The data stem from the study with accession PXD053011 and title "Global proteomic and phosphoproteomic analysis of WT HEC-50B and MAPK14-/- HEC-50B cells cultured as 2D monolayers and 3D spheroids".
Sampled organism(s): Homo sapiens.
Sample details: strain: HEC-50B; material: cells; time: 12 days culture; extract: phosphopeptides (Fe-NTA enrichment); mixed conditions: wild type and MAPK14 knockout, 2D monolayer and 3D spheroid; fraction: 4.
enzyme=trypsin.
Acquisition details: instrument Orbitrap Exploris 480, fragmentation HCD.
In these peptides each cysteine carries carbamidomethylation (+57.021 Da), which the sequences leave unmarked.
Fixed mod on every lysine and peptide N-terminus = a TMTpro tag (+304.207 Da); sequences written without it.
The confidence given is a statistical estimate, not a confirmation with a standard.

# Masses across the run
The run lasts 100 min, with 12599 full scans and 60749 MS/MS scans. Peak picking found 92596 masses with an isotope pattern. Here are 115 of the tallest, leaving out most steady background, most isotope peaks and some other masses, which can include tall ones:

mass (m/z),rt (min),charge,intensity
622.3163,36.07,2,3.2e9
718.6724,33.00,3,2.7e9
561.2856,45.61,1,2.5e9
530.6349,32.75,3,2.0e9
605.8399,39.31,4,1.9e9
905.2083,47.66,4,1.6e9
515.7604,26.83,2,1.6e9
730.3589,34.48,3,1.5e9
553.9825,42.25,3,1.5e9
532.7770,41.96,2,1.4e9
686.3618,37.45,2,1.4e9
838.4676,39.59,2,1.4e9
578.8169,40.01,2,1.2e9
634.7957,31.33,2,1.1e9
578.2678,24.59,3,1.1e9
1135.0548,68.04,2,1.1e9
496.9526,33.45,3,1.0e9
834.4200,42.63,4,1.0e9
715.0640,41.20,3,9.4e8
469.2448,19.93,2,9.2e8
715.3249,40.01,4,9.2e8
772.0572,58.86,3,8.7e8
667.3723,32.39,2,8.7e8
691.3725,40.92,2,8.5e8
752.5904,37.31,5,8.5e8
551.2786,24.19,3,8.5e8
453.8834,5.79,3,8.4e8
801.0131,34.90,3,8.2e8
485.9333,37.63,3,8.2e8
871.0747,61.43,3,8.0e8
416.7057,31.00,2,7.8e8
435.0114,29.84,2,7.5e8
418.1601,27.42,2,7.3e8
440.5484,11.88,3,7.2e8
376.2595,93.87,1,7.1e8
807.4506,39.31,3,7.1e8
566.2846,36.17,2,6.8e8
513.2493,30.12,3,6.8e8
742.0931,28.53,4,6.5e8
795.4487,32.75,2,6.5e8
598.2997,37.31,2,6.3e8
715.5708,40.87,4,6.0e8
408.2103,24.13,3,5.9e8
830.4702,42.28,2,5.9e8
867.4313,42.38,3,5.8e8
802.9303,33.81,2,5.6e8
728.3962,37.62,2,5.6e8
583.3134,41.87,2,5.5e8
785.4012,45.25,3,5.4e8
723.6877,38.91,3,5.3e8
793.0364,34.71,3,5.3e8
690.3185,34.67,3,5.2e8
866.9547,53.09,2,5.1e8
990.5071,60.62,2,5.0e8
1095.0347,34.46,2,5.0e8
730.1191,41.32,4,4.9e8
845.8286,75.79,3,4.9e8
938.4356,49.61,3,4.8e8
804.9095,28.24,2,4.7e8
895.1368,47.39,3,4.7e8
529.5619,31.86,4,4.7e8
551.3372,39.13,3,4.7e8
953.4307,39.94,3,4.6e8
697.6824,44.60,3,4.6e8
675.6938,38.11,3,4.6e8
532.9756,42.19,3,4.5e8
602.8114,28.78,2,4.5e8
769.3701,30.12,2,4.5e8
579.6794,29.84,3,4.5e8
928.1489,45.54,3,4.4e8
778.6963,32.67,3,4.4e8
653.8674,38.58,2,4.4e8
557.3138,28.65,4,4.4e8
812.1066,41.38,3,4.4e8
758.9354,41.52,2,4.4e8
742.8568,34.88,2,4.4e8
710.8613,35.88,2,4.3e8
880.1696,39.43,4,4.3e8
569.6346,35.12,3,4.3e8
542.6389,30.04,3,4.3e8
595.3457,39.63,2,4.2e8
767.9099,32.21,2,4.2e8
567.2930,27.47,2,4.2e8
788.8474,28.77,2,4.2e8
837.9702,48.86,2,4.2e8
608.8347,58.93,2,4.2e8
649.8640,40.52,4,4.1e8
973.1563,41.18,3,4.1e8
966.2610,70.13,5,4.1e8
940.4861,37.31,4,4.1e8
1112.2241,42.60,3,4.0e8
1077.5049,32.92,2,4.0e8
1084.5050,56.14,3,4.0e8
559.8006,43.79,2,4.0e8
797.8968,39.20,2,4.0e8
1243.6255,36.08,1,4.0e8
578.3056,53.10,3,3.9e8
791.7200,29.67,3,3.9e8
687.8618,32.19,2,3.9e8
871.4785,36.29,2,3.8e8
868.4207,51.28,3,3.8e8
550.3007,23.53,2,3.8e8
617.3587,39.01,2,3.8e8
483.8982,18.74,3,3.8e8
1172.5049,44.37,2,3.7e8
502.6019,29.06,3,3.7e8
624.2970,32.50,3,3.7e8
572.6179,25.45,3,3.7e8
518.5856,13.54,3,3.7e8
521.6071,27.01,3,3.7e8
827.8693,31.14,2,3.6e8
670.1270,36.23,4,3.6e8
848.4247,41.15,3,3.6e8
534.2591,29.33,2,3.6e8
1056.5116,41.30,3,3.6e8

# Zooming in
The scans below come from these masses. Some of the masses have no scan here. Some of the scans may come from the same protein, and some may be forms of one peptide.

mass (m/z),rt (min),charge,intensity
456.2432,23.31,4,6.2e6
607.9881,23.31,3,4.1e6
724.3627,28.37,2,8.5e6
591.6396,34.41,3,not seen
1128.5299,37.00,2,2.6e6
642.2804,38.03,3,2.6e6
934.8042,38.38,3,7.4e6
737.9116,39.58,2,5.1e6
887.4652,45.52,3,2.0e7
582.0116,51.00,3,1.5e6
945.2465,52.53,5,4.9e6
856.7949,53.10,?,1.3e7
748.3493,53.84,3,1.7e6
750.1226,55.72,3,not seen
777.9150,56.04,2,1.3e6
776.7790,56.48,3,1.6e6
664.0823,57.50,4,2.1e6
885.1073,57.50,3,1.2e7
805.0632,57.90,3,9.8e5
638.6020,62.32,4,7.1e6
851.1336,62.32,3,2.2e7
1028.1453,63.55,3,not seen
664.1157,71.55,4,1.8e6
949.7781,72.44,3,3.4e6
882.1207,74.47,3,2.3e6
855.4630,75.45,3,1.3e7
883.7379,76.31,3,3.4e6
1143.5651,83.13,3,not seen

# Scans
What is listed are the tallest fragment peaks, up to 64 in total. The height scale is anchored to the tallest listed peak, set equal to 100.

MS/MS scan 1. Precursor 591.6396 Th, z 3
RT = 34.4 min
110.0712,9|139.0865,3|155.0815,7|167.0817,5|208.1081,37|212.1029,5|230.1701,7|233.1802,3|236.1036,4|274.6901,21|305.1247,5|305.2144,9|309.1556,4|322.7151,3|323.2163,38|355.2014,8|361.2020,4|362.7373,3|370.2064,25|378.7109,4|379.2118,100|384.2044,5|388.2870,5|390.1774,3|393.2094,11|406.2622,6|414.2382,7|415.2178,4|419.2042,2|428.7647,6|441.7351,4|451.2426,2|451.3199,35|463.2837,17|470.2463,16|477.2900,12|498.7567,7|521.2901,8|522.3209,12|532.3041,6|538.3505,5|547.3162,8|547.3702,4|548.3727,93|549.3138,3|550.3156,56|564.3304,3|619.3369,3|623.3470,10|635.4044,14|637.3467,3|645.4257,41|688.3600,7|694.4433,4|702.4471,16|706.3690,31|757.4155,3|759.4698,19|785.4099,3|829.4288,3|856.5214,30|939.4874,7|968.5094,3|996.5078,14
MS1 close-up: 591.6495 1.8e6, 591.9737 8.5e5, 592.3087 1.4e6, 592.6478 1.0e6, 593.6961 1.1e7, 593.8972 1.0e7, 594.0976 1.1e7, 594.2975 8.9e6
Fragment ions: 451.3199 is y1 +K, 538.3505 is y2 +S, 635.4044 is y3 +P, 623.3470 is b3 +GFN, 829.4288 is b5-H3PO4, 415.2178 is b5-H3PO4^2, 110.0712 is immonium H, 305.2144 is intact tag
Leading candidate: GFNHS(ph)PNPSK, probability 0.90
Protein: Zinc finger protein 195 (ZNF195, O14628)

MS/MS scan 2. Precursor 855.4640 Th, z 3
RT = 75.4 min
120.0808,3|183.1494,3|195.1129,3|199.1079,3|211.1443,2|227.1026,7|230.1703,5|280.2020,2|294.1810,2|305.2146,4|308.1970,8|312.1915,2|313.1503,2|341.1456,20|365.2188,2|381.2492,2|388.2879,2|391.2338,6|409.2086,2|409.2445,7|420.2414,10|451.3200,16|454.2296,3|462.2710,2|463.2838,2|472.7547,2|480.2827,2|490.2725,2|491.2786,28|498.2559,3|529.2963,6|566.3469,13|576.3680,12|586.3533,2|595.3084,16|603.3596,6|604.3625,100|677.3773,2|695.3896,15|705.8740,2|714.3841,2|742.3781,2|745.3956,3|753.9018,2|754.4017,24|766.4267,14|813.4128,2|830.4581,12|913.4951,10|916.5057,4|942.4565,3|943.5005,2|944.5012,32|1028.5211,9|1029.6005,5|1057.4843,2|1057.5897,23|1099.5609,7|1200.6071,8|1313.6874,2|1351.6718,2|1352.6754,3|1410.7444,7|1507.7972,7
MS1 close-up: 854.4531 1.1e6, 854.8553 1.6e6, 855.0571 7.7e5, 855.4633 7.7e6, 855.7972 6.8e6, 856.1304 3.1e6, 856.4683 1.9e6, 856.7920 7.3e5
Fragment ions: 451.3200 is y1 +K, 566.3469 is y2 +D, 695.3896 is y3 +E, 766.4267 is y4 +A, 913.4951 is y5 +F, 1028.5211 is y6 +D, 1099.5609 is y7 +A, 1200.6071 is y8 +T, 1313.6874 is y9 +L, 1410.7444 is y10 +P, 705.8740 is y10^2, 1507.7972 is y11 +P, 754.4017 is y11^2, 420.2414 is b1 +D, 491.2786 is b2 +A, 604.3625 is b3 +I, 830.4581 is b5 +PE, 944.5012 is b6 +N, 1057.5897 is b7 +L, 677.3773 is y3-H2O, 745.3956 is y11-H2O^2, 586.3533 is b3-H2O, 463.2838 is a2, 576.3680 is a3, 916.5057 is a6, 183.1494 is internal IP-CO, 195.1129 is internal PP, 199.1079 is internal PE-CO, 211.1443 is internal IP, 227.1026 is internal PE, 294.1810 is internal PLT-H2O, 308.1970 is internal LPP, 312.1915 is internal PLT, 341.1456 is internal PEN, 409.2445 is internal PPLT, 454.2296 is internal IPEN, 480.2827 is internal PPLTA, 498.2559 is internal PLTAD, 595.3084 is internal PPLTAD, 120.0808 is immonium F, 305.2146 is intact tag
Leading candidate: DAIPENLPPLTADFAEDK, probability 0.99
Protein: Albumin (ALB, P02769, Bos taurus), a common contaminant

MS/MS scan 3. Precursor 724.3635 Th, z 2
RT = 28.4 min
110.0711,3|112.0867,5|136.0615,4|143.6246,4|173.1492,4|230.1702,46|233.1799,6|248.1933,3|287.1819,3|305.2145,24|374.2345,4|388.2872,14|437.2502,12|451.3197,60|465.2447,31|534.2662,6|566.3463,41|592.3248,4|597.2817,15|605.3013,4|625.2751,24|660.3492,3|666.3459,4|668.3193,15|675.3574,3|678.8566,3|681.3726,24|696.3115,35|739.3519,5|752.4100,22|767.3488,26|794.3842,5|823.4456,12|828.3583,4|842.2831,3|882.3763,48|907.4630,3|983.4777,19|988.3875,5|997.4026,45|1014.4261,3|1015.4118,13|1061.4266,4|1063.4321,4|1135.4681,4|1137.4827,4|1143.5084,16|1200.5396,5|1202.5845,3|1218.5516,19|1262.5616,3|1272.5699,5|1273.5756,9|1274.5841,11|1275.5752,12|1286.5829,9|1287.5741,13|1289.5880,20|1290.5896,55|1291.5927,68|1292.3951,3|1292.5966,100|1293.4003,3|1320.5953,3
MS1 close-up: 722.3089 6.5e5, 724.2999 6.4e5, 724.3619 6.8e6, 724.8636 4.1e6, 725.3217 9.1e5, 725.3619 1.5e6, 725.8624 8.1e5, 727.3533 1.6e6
Fragment ions: 451.3197 is y1 +K, 566.3463 is y2 +D, 681.3726 is y3 +D, 752.4100 is y4 +A, 823.4456 is y5 +A, 983.4777 is y6 +C, 465.2447 is b1 +C, 625.2751 is b2 +C, 696.3115 is b3 +A, 767.3488 is b4 +A, 882.3763 is b5 +D, 997.4026 is b6 +D, 437.2502 is a1, 597.2817 is a2, 668.3193 is a3, 739.3519 is a4, 305.2145 is intact tag
Leading candidate: CCAADDK, probability 0.99
Protein: Albumin (ALB, P02769, Bos taurus), a common contaminant

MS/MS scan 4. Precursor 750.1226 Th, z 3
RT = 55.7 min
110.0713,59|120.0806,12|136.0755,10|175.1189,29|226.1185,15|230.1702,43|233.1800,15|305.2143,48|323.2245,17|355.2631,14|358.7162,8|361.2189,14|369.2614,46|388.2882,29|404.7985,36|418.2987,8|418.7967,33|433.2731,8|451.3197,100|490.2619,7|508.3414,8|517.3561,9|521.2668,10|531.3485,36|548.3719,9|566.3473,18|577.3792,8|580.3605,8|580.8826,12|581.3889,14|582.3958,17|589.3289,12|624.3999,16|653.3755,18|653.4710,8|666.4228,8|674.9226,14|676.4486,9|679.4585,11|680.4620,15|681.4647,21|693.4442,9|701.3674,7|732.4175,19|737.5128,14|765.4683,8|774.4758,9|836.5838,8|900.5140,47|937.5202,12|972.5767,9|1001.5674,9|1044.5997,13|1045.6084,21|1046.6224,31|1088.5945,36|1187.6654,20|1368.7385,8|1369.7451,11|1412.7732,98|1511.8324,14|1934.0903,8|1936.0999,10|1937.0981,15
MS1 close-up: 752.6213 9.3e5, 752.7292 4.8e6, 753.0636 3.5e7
Fragment ions: 175.1189 is y1 +R, 361.2189 is y3 +VS, 490.2619 is y4 +E, 589.3289 is y5 +V, 900.5140 is y8 +PTL, 1001.5674 is y9 +T, 1088.5945 is y10 +S, 1187.6654 is y11 +V, 1412.7732 is y13 +PQ, 1511.8324 is y14 +V, 737.5128 is b1 +K, 369.2614 is b1^2, 836.5838 is b2 +V, 418.7967 is b2^2, 531.3485 is b4^2 +PQ, 580.8826 is b5^2 +V, 624.3999 is b6^2 +S, 674.9226 is b7^2 +T, 765.4683 is b9-NH3^2, 305.2143 is intact tag, 581.3889 is b5^2 isotope
Leading candidate: KVPQVSTPTLVEVSR, probability 0.99
Protein: Albumin (ALB, P02769, Bos taurus), a common contaminant

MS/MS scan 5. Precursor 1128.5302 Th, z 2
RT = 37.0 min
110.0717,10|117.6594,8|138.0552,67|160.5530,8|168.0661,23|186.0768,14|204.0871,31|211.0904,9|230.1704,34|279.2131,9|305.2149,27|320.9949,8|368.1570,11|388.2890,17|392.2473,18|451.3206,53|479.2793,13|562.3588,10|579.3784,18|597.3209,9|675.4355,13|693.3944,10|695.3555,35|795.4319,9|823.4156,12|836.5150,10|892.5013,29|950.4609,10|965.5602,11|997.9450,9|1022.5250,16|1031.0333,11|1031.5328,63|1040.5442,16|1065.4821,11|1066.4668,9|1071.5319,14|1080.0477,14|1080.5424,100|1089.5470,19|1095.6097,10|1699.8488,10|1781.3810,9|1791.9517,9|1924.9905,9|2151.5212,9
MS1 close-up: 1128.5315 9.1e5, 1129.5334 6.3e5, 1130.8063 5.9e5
Fragment ions: 451.3206 is y1 +K, 579.3784 is y2 +Q, 836.5150 is y5 +GSL, 965.5602 is y6 +E, 392.2473 is b1 +S, 479.2793 is b2 +S, 695.3555 is b4 +TD, 823.4156 is b5 +Q, 562.3588 is y2-NH3, 675.4355 is y3-NH3, 305.2149 is intact tag
Leading candidate: SSTDQGS(ph)DEEGSLQK, probability 0.99
Protein: General transcription factor 3C polypeptide 1 (GTF3C1, Q12789)

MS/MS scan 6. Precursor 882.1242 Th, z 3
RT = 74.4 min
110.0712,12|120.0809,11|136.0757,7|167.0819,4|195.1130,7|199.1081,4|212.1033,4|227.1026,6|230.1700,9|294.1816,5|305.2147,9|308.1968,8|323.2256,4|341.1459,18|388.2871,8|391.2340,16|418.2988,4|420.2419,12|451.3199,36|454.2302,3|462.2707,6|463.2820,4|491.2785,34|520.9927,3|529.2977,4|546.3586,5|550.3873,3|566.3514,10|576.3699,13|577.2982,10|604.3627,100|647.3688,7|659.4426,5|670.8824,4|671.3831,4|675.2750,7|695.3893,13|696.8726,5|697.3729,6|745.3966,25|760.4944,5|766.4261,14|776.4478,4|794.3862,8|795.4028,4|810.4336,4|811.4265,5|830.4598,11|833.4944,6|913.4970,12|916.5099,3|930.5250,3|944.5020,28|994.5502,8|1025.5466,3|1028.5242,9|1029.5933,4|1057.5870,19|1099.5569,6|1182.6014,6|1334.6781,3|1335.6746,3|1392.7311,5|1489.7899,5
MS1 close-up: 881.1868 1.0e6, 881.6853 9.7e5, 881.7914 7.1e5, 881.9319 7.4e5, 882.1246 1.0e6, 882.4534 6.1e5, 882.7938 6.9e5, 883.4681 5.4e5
Against scan 2, the neutral mass is about 79.98 Da heavier. Recurring here: that scan's b7, y1, y2, y3, y4, y5, y6 and y7. Moved by the same mass, divided by the ion's charge: that scan's y11^2 to 794.3862.
Fragment ions: 451.3199 is y1 +K, 566.3514 is y2 +D, 695.3893 is y3 +E, 766.4261 is y4 +A, 913.4970 is y5 +F, 1028.5242 is y6 +D, 1099.5569 is y7 +A, 794.3862 is y11^2, 420.2419 is b1 +D, 491.2785 is b2 +A, 604.3627 is b3 +I, 830.4598 is b5 +PE, 944.5020 is b6 +N, 1057.5870 is b7 +L, 1182.6014 is y8-H3PO4, 1392.7311 is y10-H3PO4, 696.8726 is y10-H3PO4^2, 1489.7899 is y11-H3PO4, 745.3966 is y11-H3PO4^2, 463.2820 is a2, 576.3699 is a3, 916.5099 is a6, 1029.5933 is a7, 195.1130 is internal PP, 199.1081 is internal PE-CO, 227.1026 is internal PE, 308.1968 is internal LPP, 341.1459 is internal PEN, 454.2302 is internal IPEN, 675.2750 is internal PPLT(ph)AD, 120.0809 is immonium F, 305.2147 is intact tag, 697.3729 is y10-H3PO4^2 isotope
Leading candidate: DAIPENLPPLT(ph)ADFAEDK, probability 0.90
Protein: Albumin (ALB, P02769, Bos taurus), a common contaminant

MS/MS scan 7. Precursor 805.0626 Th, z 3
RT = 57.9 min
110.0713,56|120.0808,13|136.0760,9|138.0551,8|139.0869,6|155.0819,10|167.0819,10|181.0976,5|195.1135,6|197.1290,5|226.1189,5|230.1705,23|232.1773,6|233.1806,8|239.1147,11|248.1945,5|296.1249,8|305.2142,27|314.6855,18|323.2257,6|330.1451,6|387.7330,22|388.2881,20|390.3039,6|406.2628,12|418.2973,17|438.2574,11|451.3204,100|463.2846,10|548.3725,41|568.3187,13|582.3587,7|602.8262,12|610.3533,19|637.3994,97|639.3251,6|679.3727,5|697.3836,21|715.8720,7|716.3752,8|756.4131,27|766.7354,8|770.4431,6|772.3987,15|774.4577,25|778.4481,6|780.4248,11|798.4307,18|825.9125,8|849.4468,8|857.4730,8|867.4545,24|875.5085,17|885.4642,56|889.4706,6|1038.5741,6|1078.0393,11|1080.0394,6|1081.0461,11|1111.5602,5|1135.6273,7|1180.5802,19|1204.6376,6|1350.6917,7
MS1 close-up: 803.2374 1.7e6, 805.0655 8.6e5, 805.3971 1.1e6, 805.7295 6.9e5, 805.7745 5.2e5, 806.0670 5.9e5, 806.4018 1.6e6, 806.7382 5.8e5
Fragment ions: 451.3204 is y1 +K, 637.3994 is y2 +W, 774.4577 is y3 +H, 387.7330 is y3^2, 875.5085 is y4 +T, 438.2574 is y4^2, 1038.5741 is y5 +Y, 1135.6273 is y6 +P, 568.3187 is y6^2, 406.2628 is b1 +T, 463.2846 is b2 +G, 610.3533 is b3 +F, 697.3836 is b4 +S, 798.4307 is b5 +T, 885.4642 is b6 +S, 1111.5602 is b8 +PE, 1204.6376 is y7-H3PO4, 602.8262 is y7-H3PO4^2, 715.8720 is y9-H3PO4^2, 679.3727 is b4-H2O, 780.4248 is b5-H2O, 867.4545 is b6-H2O, 1180.5802 is b9-H3PO4, 582.3587 is a3, 770.4431 is a5, 857.4730 is a6, 772.3987 is parent-H3PO4^3, 239.1147 is internal TH, 110.0713 is immonium H, 120.0808 is immonium F, 136.0760 is immonium Y, 305.2142 is intact tag, 716.3752 is y9-H3PO4^2 isotope
Leading candidate: TGFSTSPES(ph)PYTHWK, probability 0.99
Protein: Protein arginine N-methyltransferase 1 (PRMT1, Q99873)

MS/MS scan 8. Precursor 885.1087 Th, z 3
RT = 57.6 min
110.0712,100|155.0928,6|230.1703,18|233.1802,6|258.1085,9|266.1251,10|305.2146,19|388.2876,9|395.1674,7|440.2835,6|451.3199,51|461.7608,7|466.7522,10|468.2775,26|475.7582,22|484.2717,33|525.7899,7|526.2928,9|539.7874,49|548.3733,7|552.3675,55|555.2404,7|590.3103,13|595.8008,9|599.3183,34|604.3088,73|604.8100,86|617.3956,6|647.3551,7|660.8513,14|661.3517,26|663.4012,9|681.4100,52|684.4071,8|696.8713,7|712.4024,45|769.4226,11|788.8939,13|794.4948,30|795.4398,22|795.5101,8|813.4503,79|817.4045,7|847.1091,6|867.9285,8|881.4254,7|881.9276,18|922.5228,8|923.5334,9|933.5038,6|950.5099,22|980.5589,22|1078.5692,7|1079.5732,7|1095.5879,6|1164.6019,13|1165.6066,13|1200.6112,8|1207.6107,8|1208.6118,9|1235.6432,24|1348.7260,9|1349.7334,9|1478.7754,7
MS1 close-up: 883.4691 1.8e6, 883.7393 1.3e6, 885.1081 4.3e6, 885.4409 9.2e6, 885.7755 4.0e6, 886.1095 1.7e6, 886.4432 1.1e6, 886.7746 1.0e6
Fragment ions: 451.3199 is y1 +K, 552.3675 is y2 +T, 681.4100 is y3 +E, 794.4948 is y4 +I, 923.5334 is y5 +E, 980.5589 is y6 +G, 1095.5879 is y7 +D, 468.2775 is b1 +Y, 599.3183 is b2 +M, 712.4024 is b3 +L, 813.4503 is b4 +T, 950.5099 is b5 +H, 475.7582 is b5^2, 1078.5692 is b6 +Q, 539.7874 is b6^2, 1207.6107 is b7 +E, 604.3088 is b7^2, 660.8513 is b8^2 +L, 663.4012 is y3-H2O, 1164.6019 is y8-H3PO4, 1235.6432 is y9-H3PO4, 1348.7260 is y10-H3PO4, 795.4398 is b4-H2O, 466.7522 is b5-H2O^2, 595.8008 is b7-NH3^2, 881.4254 is b13-H3PO4^2, 440.2835 is a1, 684.4071 is a3, 258.1085 is internal QE, 266.1251 is internal HQ, 395.1674 is internal HQE, 110.0712 is immonium H, 305.2146 is intact tag, 604.8100 is b7^2 isotope, 1079.5732 is b6 isotope, 1165.6066 is y8-H3PO4 isotope, 1208.6118 is b7 isotope, 1349.7334 is y10-H3PO4 isotope
Leading candidate: YMLTHQELAS(ph)DGEIETK, probability 0.99
Protein: Kinesin-like protein KIF23 (KIF23, Q02241)

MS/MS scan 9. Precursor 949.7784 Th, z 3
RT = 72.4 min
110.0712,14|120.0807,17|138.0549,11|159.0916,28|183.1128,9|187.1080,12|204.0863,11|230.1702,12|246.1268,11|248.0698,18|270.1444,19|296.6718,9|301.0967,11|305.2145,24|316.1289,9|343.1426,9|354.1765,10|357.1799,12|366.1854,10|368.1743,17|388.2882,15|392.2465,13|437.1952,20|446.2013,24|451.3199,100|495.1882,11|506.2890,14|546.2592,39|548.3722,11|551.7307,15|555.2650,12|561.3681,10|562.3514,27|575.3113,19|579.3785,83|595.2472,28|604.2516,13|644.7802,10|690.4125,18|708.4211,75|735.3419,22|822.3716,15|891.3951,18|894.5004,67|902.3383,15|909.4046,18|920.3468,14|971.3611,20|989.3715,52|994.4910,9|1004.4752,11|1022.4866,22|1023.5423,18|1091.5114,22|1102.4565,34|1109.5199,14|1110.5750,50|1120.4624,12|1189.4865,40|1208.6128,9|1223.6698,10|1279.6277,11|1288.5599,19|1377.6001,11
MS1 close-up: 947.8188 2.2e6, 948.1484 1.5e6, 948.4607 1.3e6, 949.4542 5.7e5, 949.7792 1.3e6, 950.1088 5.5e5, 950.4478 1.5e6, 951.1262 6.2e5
Fragment ions: 451.3199 is y1 +K, 579.3785 is y2 +Q, 708.4211 is y3 +E, 894.5004 is y4 +W, 1023.5423 is y5 +E, 1110.5750 is y6 +S, 1223.6698 is y7 +I, 392.2465 is b1 +S, 506.2890 is b2 +N, 920.3468 is b5 +S(ph)CS, 1120.4624 is b7 +SI, 1377.6001 is b10 +SVA, 561.3681 is y2-H2O, 562.3514 is y2-NH3, 690.4125 is y3-H2O, 575.3113 is b3-H3PO4, 735.3419 is b4-H3PO4, 822.3716 is b5-H3PO4, 902.3383 is b5-H2O, 909.4046 is b6-H3PO4, 989.3715 is b6-H2O, 1022.4866 is b7-H3PO4, 1102.4565 is b7-H2O, 1109.5199 is b8-H3PO4, 1189.4865 is b8-H2O, 1288.5599 is b9-H2O, 1279.6277 is b10-H3PO4, 187.1080 is internal SV, 248.0698 is internal CS, 316.1289 is internal EW, 159.0916 is immonium W, 305.2145 is intact tag
Leading candidate: SNS(ph)CSSISVASCISEWEQK, probability 0.99
Protein: Kinesin-like protein KIF23 (KIF23, Q02241)

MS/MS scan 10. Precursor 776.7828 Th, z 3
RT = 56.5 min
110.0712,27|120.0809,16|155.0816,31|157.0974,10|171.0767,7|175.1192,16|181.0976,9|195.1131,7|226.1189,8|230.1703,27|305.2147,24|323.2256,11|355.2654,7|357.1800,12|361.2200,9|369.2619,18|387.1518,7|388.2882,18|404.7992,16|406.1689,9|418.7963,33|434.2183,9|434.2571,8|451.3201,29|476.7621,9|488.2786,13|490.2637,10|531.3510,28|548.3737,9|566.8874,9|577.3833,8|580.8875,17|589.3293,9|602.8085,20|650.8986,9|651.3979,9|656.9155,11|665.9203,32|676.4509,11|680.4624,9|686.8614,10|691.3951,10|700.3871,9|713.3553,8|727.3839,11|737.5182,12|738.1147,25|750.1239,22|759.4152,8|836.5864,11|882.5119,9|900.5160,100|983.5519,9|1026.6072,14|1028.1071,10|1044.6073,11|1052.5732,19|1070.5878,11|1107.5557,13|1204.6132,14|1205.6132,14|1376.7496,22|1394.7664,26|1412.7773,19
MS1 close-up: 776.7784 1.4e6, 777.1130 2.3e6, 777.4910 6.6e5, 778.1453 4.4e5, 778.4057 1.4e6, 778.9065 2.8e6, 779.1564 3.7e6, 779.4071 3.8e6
Against scan 4, the neutral mass is about 79.98 Da heavier. The peaks in common include scan 4's b2^2, b4^2, b5^2, y1, y3, y4, y5 and y8.
Fragment ions: 175.1192 is y1 +R, 361.2200 is y3 +VS, 490.2637 is y4 +E, 589.3293 is y5 +V, 900.5160 is y8 +PTL, 737.5182 is b1 +K, 369.2619 is b1^2, 836.5864 is b2 +V, 418.7963 is b2^2, 531.3510 is b4^2 +PQ, 580.8875 is b5^2 +V, 882.5119 is y8-H2O, 983.5519 is y9-H3PO4, 1070.5878 is y10-H3PO4, 1394.7664 is y13-H3PO4, 665.9203 is b7-H3PO4^2, 305.2147 is intact tag
Leading candidate: KVPQVST(ph)PTLVEVSR, probability 0.85
Protein: Albumin (ALB, P02769, Bos taurus), a common contaminant

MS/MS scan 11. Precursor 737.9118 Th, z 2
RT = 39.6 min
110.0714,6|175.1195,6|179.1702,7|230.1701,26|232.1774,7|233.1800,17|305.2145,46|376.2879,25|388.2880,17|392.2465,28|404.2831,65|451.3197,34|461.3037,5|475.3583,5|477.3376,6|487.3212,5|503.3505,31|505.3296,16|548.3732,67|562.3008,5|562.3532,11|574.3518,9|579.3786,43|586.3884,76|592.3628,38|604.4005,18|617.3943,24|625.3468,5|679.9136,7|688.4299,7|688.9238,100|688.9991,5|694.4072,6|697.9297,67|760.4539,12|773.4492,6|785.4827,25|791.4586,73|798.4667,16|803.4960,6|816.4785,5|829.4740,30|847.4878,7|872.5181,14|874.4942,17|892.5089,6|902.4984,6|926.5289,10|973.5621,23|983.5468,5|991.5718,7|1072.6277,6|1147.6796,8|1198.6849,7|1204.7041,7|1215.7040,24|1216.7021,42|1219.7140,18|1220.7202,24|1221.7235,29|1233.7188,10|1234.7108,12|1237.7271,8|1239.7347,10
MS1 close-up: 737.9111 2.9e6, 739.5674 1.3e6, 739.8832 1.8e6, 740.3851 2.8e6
Fragment ions: 451.3197 is y1 +K, 579.3786 is y2 +Q, 694.4072 is y3 +D, 791.4586 is y4 +P, 404.2831 is b1 +V, 503.3505 is b2 +V, 562.3532 is y2-NH3, 773.4492 is y4-H2O, 874.4942 is y5-H3PO4, 973.5621 is y6-H3PO4, 586.3884 is b3-H3PO4, 798.4667 is b5-H3PO4, 926.5289 is b6-H3PO4, 376.2879 is a1, 475.3583 is a2, 688.9238 is parent-H3PO4^2, 305.2145 is intact tag
Leading candidate: VVT(ph)PDQK, probability 0.95
Protein: Microcephalin (MCPH1, Q8NEM0)

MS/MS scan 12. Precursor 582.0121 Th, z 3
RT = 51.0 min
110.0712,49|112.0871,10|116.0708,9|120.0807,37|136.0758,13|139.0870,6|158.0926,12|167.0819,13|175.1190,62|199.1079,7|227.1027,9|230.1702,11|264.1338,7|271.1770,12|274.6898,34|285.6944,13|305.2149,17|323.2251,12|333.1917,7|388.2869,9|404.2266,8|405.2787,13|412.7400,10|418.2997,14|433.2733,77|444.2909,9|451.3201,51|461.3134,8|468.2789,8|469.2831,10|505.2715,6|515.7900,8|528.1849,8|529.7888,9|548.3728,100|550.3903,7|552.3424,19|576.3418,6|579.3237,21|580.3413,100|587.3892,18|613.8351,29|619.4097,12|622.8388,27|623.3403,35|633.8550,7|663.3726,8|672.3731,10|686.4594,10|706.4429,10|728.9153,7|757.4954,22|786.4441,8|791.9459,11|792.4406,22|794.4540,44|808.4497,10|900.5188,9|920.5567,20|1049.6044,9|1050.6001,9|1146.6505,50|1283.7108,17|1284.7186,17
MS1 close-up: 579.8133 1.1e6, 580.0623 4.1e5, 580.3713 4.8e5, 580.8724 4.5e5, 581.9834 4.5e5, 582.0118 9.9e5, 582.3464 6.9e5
Fragment ions: 175.1190 is y1 +R, 587.3892 is y5, 686.4594 is y6 +V, 757.4954 is y7 +A, 920.5567 is y8 +Y, 1049.6044 is y9 +E, 1146.6505 is y10 +P, 1283.7108 is y11 +H, 461.3134 is b1 +R, 412.7400 is b4^2 +HPE, 529.7888 is b6^2 +YA, 579.3237 is b7^2 +V, 622.8388 is b8^2 +S, 672.3731 is b9^2 +V, 728.9153 is b10^2 +L, 158.0926 is y1-NH3, 271.1770 is y2-NH3, 404.2266 is b4-NH3^2, 613.8351 is b8-H2O^2, 663.3726 is b9-H2O^2, 576.3418 is parent-NH3^3, 110.0712 is immonium H, 112.0871 is immonium R-NH3, 136.0758 is immonium Y, 305.2149 is intact tag, 623.3403 is b8^2 isotope, 1050.6001 is y9 isotope, 1284.7186 is y11 isotope
Leading candidate: RHPEYAVSVLLR, probability 0.99
Protein: Albumin (ALB, P02769, Bos taurus), a common contaminant

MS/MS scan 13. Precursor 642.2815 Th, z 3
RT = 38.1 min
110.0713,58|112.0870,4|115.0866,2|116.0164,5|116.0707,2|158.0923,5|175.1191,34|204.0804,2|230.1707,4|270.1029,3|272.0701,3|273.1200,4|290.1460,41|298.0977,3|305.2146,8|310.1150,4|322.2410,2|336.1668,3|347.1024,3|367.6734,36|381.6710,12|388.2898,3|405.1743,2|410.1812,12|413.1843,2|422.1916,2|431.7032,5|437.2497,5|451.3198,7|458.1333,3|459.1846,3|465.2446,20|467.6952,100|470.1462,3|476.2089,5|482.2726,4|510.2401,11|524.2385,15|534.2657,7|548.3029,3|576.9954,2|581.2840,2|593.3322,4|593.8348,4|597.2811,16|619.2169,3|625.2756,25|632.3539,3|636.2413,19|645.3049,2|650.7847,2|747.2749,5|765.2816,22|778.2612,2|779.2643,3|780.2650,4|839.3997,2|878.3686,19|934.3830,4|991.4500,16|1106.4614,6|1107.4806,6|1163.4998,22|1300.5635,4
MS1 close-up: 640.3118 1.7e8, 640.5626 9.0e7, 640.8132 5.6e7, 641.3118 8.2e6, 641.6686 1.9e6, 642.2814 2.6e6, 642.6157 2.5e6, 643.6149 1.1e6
Fragment ions: 175.1191 is y1 +R, 290.1460 is y2 +D, 405.1743 is y3 +D, 476.2089 is y4 +A, 636.2413 is y5 +C, 765.2816 is y6 +E, 878.3686 is y7 +L, 991.4500 is y8 +L, 1163.4998 is y10 +GD, 1300.5635 is y11 +H, 650.7847 is y11^2, 465.2446 is b1 +C, 625.2756 is b2 +C, 381.6710 is b3^2 +H, 410.1812 is b4^2 +G, 934.3830 is b5 +D, 467.6952 is b5^2, 524.2385 is b6^2 +L, 645.3049 is b8^2 +LE, 158.0923 is y1-NH3, 273.1200 is y2-NH3, 459.1846 is y4-NH3, 619.2169 is y5-NH3, 747.2749 is y6-H2O, 437.2497 is a1, 597.2811 is a2, 270.1029 is internal CH-CO, 298.0977 is internal CH, 310.1150 is internal HGD, 347.1024 is internal CAD, 470.1462 is internal CHGD, 110.0713 is immonium H, 112.0870 is immonium R-NH3, 305.2146 is intact tag
Leading candidate: CCHGDLLECADDR, probability 0.99
Protein: Albumin (ALB, P02769, Bos taurus), a common contaminant

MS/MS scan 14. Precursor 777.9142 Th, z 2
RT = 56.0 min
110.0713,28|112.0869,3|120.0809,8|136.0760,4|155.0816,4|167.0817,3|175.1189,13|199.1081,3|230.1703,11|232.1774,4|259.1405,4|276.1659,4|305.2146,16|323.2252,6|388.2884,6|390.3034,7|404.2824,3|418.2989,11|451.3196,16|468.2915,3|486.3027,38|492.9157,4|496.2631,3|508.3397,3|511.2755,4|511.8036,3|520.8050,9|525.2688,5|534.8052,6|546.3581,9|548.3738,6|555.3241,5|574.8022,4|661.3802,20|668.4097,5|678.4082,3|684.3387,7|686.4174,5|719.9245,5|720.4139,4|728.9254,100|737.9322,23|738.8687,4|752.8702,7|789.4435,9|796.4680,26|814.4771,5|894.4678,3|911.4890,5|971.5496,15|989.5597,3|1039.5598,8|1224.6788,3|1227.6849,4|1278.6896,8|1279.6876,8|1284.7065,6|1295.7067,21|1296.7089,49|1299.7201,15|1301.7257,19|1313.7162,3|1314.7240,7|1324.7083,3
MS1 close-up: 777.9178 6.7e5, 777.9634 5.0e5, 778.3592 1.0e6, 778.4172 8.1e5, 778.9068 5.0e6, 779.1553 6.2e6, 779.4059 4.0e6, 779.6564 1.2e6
Fragment ions: 175.1189 is y1 +R, 276.1659 is y2 +T, 486.3027 is y4 +PL, 418.2989 is b1 +L, 546.3581 is b2 +Q, 661.3802 is b3 +D, 789.4435 is b4 +Q, 259.1405 is y2-NH3, 468.2915 is y4-H2O, 555.3241 is y5-H3PO4, 668.4097 is y6-H3PO4, 796.4680 is y7-H3PO4, 911.4890 is y8-H3PO4, 1039.5598 is y9-H3PO4, 971.5496 is b6-H3PO4, 390.3034 is a1, 728.9254 is parent-H3PO4^2, 112.0869 is immonium R-NH3, 305.2146 is intact tag
Leading candidate: LQDQLS(ph)PLTR, probability 0.99
Protein: TNFAIP3-interacting protein 1 (TNIP1, Q15025)

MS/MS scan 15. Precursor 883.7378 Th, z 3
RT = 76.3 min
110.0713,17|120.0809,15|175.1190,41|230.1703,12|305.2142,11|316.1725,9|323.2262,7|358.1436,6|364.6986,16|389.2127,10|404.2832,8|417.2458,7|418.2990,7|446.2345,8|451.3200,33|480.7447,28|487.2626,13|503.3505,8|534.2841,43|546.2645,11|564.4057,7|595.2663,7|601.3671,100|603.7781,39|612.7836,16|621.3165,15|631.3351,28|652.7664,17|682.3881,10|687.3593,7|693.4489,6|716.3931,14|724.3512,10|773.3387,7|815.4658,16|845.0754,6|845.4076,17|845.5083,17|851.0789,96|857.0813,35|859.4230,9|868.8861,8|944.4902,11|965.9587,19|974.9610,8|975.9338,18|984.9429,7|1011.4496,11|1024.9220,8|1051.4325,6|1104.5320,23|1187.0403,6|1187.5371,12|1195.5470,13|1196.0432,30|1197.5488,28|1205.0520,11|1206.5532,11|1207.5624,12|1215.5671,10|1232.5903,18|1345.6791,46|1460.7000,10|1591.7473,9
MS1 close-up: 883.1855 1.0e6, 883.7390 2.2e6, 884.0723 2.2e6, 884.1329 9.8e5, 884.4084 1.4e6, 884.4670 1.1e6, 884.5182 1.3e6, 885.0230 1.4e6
Fragment ions: 175.1190 is y1 +R, 417.2458 is y3 +LE, 601.3671 is y5 +AL, 716.3931 is y6 +D, 815.4658 is y7 +V, 1104.5320 is y9 +CE, 1232.5903 is y10 +Q, 1345.6791 is y11 +I, 1460.7000 is y12 +D, 1591.7473 is y13 +M, 621.3165 is b3 +SND, 389.2127 is b4^2 +R, 446.2345 is b5^2 +N, 652.7664 is b8^2 +S(ph)MD, 773.3387 is b10^2 +IQ, 1024.9220 is b14^2, 1215.5671 is y10-NH3, 965.9587 is y16-H3PO4^2, 480.7447 is b6-H3PO4^2, 546.2645 is b7-H3PO4^2, 1206.5532 is b8-H3PO4, 603.7781 is b8-H3PO4^2, 724.3512 is b10-H3PO4^2, 868.8861 is b12-H3PO4^2, 975.9338 is b14-H3PO4^2, 1011.4496 is b15-H3PO4^2, 1051.4325 is b15-H2O^2, 851.0789 is parent-H3PO4^3, 305.2142 is intact tag, 1207.5624 is b8-H3PO4 isotope
Leading candidate: SNDRNS(ph)MDIQCEVDALLER, probability 0.99
Protein: Kinesin-like protein KIF23 (KIF23, Q02241)

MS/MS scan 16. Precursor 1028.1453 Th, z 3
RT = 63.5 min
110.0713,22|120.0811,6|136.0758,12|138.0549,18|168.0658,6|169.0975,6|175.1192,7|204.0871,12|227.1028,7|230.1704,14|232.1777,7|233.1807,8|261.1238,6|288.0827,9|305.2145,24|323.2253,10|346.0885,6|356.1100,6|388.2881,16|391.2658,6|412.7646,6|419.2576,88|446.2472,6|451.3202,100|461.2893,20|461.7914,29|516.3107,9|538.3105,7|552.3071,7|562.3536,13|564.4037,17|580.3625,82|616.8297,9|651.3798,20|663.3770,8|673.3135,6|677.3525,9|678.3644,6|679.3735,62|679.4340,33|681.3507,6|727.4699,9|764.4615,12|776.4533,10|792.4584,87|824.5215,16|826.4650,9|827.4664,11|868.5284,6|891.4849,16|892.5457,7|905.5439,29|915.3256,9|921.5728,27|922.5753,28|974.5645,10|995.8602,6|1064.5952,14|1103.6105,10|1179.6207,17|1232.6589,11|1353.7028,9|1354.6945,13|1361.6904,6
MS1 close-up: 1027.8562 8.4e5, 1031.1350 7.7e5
Fragment ions: 451.3202 is y1 +K, 580.3625 is y2 +E, 679.4340 is y3 +V, 892.5457 is y5 +VN, 1064.5952 is y7 +GD, 1179.6207 is y8 +D, 419.2576 is b1 +N, 516.3107 is b2 +P, 679.3735 is b3 +Y, 792.4584 is b4 +L, 905.5439 is b5 +L, 562.3536 is y2-H2O, 776.4533 is y4-NH3, 974.5645 is b6-H3PO4, 1103.6105 is b7-H3PO4, 1232.6589 is b8-H3PO4, 1361.6904 is b9-H3PO4, 391.2658 is a1, 651.3798 is a3, 764.4615 is a4, 261.1238 is internal PY, 288.0827 is internal DGD, 346.0885 is internal DDD, 136.0758 is immonium Y, 305.2145 is intact tag
Leading candidate: NPYLLS(ph)EEEDDDVDGDVNVEK, probability 0.99
Protein: Ribosome quality control complex subunit NEMF (NEMF, O60524)

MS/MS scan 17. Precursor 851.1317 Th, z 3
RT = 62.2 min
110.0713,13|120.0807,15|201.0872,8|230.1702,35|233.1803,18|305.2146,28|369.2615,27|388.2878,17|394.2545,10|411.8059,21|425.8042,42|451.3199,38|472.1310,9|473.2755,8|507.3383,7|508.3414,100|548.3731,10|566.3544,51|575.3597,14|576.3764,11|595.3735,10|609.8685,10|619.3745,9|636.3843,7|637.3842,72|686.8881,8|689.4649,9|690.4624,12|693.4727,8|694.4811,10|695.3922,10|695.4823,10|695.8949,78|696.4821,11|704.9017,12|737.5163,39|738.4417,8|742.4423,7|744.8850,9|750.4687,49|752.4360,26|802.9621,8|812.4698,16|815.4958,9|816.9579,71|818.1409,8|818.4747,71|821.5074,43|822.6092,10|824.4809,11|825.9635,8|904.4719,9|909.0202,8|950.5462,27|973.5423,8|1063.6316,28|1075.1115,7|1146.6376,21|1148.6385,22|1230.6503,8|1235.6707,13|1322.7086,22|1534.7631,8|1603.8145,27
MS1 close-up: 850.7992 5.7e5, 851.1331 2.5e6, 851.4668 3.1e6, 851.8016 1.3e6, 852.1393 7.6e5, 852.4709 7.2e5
Fragment ions: 451.3199 is y1 +K, 508.3414 is y2 +G, 637.3842 is y3 +E, 750.4687 is y4 +L, 821.5074 is y5 +A, 950.5462 is y6 +E, 1063.6316 is y7 +L, 1235.6707 is y9 +GD, 1322.7086 is y10 +S, 737.5163 is b1 +K, 369.2615 is b1^2, 425.8042 is b2^2 +L, 744.8850 is b8^2, 619.3745 is y3-H2O, 1603.8145 is y13-H3PO4, 566.3544 is b5-H3PO4^2, 609.8685 is b6-H3PO4^2, 695.8949 is b8-H3PO4^2, 752.4360 is b9-H3PO4^2, 816.9579 is b10-H3PO4^2, 909.0202 is b12-H3PO4^2, 973.5423 is b13-H3PO4^2, 822.6092 is a2, 818.4747 is parent-H3PO4^3, 201.0872 is internal EA, 305.2146 is intact tag
Leading candidate: KLPS(ph)DSGDLEALEGK, probability 0.85; or KLPSDS(ph)GDLEALEGK, probability 0.15
Protein: Ribosome quality control complex subunit NEMF (NEMF, O60524)

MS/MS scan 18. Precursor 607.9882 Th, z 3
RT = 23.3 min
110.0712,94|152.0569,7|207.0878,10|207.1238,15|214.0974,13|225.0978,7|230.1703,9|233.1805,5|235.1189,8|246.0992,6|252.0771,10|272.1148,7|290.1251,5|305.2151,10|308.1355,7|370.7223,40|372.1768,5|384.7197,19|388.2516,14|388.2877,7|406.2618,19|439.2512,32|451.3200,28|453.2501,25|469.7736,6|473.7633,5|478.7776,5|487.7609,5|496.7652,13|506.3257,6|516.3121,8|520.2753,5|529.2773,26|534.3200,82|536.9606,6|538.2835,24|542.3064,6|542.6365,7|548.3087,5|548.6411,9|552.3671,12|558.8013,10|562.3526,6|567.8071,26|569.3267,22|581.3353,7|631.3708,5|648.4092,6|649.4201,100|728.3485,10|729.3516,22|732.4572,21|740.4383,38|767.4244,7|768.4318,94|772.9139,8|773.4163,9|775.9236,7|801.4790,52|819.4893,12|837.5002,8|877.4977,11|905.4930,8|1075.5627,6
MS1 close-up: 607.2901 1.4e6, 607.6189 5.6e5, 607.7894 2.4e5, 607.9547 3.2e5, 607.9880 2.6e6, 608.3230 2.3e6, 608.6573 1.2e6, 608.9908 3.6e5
Fragment ions: 451.3200 is y1 +K, 552.3671 is y2 +T, 649.4201 is y3 +P, 406.2618 is b1 +T, 534.3200 is b2 +Q, 631.3708 is b3 +P, 768.4318 is b4 +H, 384.7197 is b4^2, 905.4930 is b5 +H, 453.2501 is b5^2, 496.7652 is b6^2 +S, 732.4572 is y4-H3PO4, 819.4893 is y5-H3PO4, 478.7776 is y6-H3PO4^2, 516.3121 is b2-H2O, 487.7609 is b6-H2O^2, 1075.5627 is b7-H3PO4, 538.2835 is b7-H3PO4^2, 506.3257 is a2, 740.4383 is a4, 877.4977 is a5, 207.0878 is internal HS-H2O, 207.1238 is internal PH-CO, 225.0978 is internal HS, 235.1189 is internal PH, 372.1768 is internal PHH, 110.0712 is immonium H, 305.2151 is intact tag
Leading candidate: TQPHHST(ph)PTK, probability 0.95
Protein: General transcription factor 3C polypeptide 1 (GTF3C1, Q12789)

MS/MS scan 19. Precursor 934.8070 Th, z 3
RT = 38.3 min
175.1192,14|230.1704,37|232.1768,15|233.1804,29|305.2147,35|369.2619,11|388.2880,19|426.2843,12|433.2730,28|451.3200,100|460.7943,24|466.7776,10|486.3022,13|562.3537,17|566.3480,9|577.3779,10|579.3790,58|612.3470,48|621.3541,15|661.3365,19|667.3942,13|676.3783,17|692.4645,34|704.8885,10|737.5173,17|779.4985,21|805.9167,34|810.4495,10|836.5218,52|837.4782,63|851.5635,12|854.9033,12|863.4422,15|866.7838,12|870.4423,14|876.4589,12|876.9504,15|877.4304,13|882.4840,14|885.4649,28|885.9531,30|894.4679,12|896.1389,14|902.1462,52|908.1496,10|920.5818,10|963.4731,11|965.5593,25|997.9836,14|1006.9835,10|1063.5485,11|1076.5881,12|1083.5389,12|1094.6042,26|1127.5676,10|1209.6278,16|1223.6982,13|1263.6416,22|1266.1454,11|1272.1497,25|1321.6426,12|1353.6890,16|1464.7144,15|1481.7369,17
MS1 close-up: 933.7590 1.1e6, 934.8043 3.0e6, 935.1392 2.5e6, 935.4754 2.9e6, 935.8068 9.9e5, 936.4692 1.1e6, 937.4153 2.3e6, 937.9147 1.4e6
Relative to scan 5, the neutral mass is about 546.35 Da heavier. Recurring here: scan 5's y1, y2, y5 and y6.
Fragment ions: 451.3200 is y1 +K, 579.3790 is y2 +Q, 692.4645 is y3 +L, 779.4985 is y4 +S, 836.5218 is y5 +G, 965.5593 is y6 +E, 1094.6042 is y7 +E, 1209.6278 is y8 +D, 1353.6890 is y10 +GS, 1481.7369 is y11 +Q, 737.5173 is b1 +K, 369.2619 is b1^2, 851.5635 is b2 +N, 426.2843 is b2^2, 661.3365 is b6^2, 854.9033 is b10^2, 562.3537 is y2-NH3, 1076.5881 is y7-H2O, 1464.7144 is y11-NH3, 920.5818 is b3-H3PO4, 460.7943 is b3-H3PO4^2, 1223.6982 is b6-H3PO4, 612.3470 is b6-H3PO4^2, 676.3783 is b7-H3PO4^2, 704.8885 is b8-H3PO4^2, 805.9167 is b10-H3PO4^2, 870.4423 is b11-H3PO4^2, 963.4731 is b13-H3PO4^2, 1006.9835 is b14-H3PO4^2, 1127.5676 is b16-H3PO4^2, 902.1462 is parent-H3PO4^3, 305.2147 is intact tag
Leading candidate: KNS(ph)STDQGSDEEGSLQK, probability 0.95
Protein: General transcription factor 3C polypeptide 1 (GTF3C1, Q12789)

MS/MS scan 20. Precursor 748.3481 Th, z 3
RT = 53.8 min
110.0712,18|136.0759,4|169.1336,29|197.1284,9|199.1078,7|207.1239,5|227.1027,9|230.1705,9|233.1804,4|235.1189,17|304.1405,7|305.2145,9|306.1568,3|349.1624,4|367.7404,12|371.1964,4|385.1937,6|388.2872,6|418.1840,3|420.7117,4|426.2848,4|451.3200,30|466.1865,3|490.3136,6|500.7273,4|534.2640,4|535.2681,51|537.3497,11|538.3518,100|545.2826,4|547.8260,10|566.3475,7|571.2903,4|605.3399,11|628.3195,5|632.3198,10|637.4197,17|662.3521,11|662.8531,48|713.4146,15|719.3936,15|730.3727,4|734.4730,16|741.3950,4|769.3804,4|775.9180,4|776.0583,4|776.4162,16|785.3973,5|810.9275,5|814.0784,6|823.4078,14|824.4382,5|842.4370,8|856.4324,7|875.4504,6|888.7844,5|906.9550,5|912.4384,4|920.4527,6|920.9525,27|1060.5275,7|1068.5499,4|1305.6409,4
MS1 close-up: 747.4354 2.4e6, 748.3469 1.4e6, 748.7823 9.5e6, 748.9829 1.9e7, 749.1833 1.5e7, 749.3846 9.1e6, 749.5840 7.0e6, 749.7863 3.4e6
Fragment ions: 451.3200 is y1 +K, 566.3475 is y2 +D, 713.4146 is y3 +F, 535.2681 is b2 +DD, 632.3198 is b3 +P, 769.3804 is b4 +H, 385.1937 is b4^2, 420.7117 is b5^2 +A, 500.7273 is b6^2 +C, 1305.6409 is y8-H3PO4, 306.1568 is internal PHA, 466.1865 is internal PHAC, 110.0712 is immonium H, 136.0759 is immonium Y, 305.2145 is intact tag
Leading candidate: DDPHACYS(ph)TVFDK, probability 0.45; or DDPHACYST(ph)VFDK, probability 0.25; or DDPHACY(ph)STVFDK, probability 0.25
Protein: Albumin (ALB, P02769, Bos taurus), a common contaminant

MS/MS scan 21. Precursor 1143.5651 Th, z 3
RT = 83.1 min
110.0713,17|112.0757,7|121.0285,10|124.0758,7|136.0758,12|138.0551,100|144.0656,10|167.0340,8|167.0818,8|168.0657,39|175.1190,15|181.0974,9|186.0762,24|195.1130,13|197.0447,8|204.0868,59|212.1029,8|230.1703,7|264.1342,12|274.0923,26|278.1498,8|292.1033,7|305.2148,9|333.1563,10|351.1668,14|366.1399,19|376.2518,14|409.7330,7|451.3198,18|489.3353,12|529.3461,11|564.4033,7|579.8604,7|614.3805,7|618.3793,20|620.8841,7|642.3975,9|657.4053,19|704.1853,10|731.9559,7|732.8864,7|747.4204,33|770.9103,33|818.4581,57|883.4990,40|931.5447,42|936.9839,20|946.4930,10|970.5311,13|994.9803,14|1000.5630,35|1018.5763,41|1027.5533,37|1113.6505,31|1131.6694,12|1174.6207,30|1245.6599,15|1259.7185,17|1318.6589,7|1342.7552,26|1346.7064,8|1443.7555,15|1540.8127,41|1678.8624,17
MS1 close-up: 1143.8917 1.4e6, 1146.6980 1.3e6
Fragment ions: 175.1190 is y1 +R, 529.3461 is y5, 657.4053 is y7 +GA, 883.4990 is y9 +PE, 970.5311 is y10 +S, 1027.5533 is y11 +G, 1174.6207 is y12 +F, 1245.6599 is y13 +A, 1346.7064 is y14 +T, 1443.7555 is y15 +P, 1540.8127 is y16 +P, 770.9103 is y16^2, 994.9803 is y20^2, 376.2518 is b1 +A, 489.3353 is b2 +L, 618.3793 is b3 +E, 747.4204 is b4 +E, 818.4581 is b5 +A, 931.5447 is b6 +L, 1018.5763 is b7 +S, 1259.7185 is b9 +IQ, 1000.5630 is b7-H2O, 1113.6505 is b8-H2O, 1342.7552 is b10-H3PO4, 195.1130 is internal PP, 305.2148 is intact tag
Leading candidate: ALEEALSIQT(ph)PPSS(ph)PPTAFGSPEGAGALLR, probability 0.80; or ALEEALSIQT(ph)PPS(ph)SPPTAFGSPEGAGALLR, probability 0.15
Protein: TNFAIP3-interacting protein 1 (TNIP1, Q15025)

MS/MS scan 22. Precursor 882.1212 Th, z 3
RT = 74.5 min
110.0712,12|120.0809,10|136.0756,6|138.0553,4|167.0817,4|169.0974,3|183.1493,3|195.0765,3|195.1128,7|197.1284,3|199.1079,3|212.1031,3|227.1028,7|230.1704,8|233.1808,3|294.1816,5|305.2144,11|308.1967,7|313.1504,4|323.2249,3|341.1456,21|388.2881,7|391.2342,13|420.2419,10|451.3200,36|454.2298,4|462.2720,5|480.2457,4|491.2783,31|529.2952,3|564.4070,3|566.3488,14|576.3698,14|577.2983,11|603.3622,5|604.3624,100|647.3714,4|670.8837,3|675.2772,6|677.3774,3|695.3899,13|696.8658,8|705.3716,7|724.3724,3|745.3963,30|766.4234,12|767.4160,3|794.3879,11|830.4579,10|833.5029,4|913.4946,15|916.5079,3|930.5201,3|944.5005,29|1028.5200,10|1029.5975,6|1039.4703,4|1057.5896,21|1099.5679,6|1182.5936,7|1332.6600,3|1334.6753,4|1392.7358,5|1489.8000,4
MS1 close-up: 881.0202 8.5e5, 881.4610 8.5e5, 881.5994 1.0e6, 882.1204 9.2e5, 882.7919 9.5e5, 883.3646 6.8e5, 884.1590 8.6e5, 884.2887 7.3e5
The same precursor as scan 6 and at about the same time. Recurring here: that scan's y1, y2, y3, y4, y5, y6, y7 and y11^2.
Fragment ions: 451.3200 is y1 +K, 566.3488 is y2 +D, 695.3899 is y3 +E, 766.4234 is y4 +A, 913.4946 is y5 +F, 1028.5200 is y6 +D, 1099.5679 is y7 +A, 794.3879 is y11^2, 420.2419 is b1 +D, 491.2783 is b2 +A, 604.3624 is b3 +I, 830.4579 is b5 +PE, 944.5005 is b6 +N, 1057.5896 is b7 +L, 677.3774 is y3-H2O, 1182.5936 is y8-H3PO4, 1392.7358 is y10-H3PO4, 696.8658 is y10-H3PO4^2, 745.3963 is y11-H3PO4^2, 576.3698 is a3, 916.5079 is a6, 195.1128 is internal PP, 199.1079 is internal PE-CO, 227.1028 is internal PE, 308.1967 is internal LPP, 341.1456 is internal PEN, 454.2298 is internal IPEN, 675.2772 is internal PPLT(ph)AD, 120.0809 is immonium F, 305.2144 is intact tag
Leading candidate: DAIPENLPPLT(ph)ADFAEDK, probability 0.99
Protein: Albumin (ALB, P02769, Bos taurus), a common contaminant

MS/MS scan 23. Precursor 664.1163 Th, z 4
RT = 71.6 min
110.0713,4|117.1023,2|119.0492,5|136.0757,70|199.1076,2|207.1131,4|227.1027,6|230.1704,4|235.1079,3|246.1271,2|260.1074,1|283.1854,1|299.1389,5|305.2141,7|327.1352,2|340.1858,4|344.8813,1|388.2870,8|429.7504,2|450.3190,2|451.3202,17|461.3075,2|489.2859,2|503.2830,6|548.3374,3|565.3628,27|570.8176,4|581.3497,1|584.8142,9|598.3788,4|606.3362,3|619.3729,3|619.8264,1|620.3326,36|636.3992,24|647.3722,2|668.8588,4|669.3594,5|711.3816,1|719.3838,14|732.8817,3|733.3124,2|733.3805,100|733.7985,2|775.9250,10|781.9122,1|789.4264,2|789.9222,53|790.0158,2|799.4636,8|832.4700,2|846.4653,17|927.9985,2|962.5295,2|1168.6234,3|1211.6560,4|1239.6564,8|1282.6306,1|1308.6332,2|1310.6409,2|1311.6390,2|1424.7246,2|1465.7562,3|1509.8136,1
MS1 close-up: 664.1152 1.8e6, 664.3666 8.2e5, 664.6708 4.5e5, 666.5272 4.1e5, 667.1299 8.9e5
Fragment ions: 451.3202 is y1 +K, 565.3628 is y2 +N, 283.1854 is y2^2, 636.3992 is y3 +A, 799.4636 is y4 +Y, 962.5295 is y5 +Y, 598.3788 is b2 +RH, 429.7504 is b4^2 +PY, 503.2830 is b5^2 +F, 1168.6234 is b6 +Y, 584.8142 is b6^2, 1239.6564 is b7 +A, 620.3326 is b7^2, 668.8588 is b8^2 +P, 1465.7562 is b9 +E, 733.3805 is b9^2, 789.9222 is b10^2 +L, 846.4653 is b11^2 +L, 927.9985 is b12^2 +Y, 548.3374 is y2-NH3, 619.3729 is y3-NH3, 581.3497 is b2-NH3, 199.1076 is internal PE-CO, 207.1131 is internal YA-CO, 227.1027 is internal PE, 235.1079 is internal YA, 299.1389 is internal YY-CO, 327.1352 is internal YY, 340.1858 is internal PEL, 110.0713 is immonium H, 136.0757 is immonium Y, 305.2141 is intact tag, 669.3594 is b8^2 isotope
Leading candidate: RHPYFYAPELLYYANK, probability 0.99
Protein: Albumin (ALB, P02769, Bos taurus), a common contaminant

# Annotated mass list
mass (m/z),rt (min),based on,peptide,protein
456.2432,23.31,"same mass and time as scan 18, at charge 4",TQPHHST(ph)PTK,GTF3C1
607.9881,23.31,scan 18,TQPHHST(ph)PTK,GTF3C1
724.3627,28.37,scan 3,CCAADDK,"ALB of Bos taurus, a contaminant"
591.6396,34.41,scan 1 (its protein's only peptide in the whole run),GFNHS(ph)PNPSK,ZNF195 (rests on one peptide)
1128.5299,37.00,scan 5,SSTDQGS(ph)DEEGSLQK,GTF3C1
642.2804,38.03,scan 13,CCHGDLLECADDR,"ALB of Bos taurus, a contaminant"
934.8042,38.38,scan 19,KNS(ph)STDQGSDEEGSLQK,GTF3C1
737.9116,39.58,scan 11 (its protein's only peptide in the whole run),VVT(ph)PDQK,MCPH1 (rests on one peptide)
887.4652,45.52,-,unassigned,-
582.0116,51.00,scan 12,RHPEYAVSVLLR,"ALB of Bos taurus, a contaminant"
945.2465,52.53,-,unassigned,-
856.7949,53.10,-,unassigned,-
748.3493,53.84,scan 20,DDPHACYS(ph)TVFDK (site uncertain),"ALB of Bos taurus, a contaminant"
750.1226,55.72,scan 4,KVPQVSTPTLVEVSR,"ALB of Bos taurus, a contaminant"
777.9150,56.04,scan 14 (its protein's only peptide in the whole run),LQDQLS(ph)PLTR,TNIP1 (rests on one peptide)
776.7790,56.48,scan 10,KVPQVST(ph)PTLVEVSR,"ALB of Bos taurus, a contaminant"
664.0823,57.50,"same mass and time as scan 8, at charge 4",YMLTHQELAS(ph)DGEIETK,KIF23
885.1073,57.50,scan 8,YMLTHQELAS(ph)DGEIETK,KIF23
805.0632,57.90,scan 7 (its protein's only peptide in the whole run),TGFSTSPES(ph)PYTHWK,PRMT1 (rests on one peptide)
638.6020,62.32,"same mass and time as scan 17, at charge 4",KLPS(ph)DSGDLEALEGK (site uncertain),NEMF
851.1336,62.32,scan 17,KLPS(ph)DSGDLEALEGK (site uncertain),NEMF
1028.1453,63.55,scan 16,NPYLLS(ph)EEEDDDVDGDVNVEK,NEMF
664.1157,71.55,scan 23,RHPYFYAPELLYYANK,"ALB of Bos taurus, a contaminant"
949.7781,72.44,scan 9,SNS(ph)CSSISVASCISEWEQK,KIF23
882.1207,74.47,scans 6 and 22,DAIPENLPPLT(ph)ADFAEDK,"ALB of Bos taurus, a contaminant"
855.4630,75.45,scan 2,DAIPENLPPLTADFAEDK,"ALB of Bos taurus, a contaminant"
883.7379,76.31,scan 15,SNDRNS(ph)MDIQCEVDALLER,KIF23
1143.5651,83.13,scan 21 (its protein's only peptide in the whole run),ALEEALSIQT(ph)PPSS(ph)PPTAFGSPEGAGALLR (site uncertain),TNIP1 (rests on one peptide)

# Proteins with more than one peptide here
- Scans 2, 3, 4, 6, 10, 12, 13, 20, 22 and 23: 7 peptides of Albumin (ALB, P02769, Bos taurus), a common contaminant. These scans cover residues 168-183, 268-280, 319-336, 360-371, 387-399, 437-451 and 581-587 of its 607 residues.
- Scans 5, 18 and 19: 3 peptides of General transcription factor 3C polypeptide 1 (GTF3C1, Q12789). These scans cover residues 508-517 and 1060-1076 of its 2109 residues.
- Scans 8, 9 and 15: 3 peptides of Kinesin-like protein KIF23 (KIF23, Q02241). These scans cover residues 155-173, 714-732 and 858-874 of its 960 residues.
- Scans 14 and 21: 2 peptides of TNFAIP3-interacting protein 1 (TNIP1, Q15025). These scans cover residues 398-407 and 422-451 of its 636 residues.
- Scans 16 and 17: 2 peptides of Ribosome quality control complex subunit NEMF (NEMF, O60524). These scans cover residues 412-432 and 828-842 of its 1076 residues.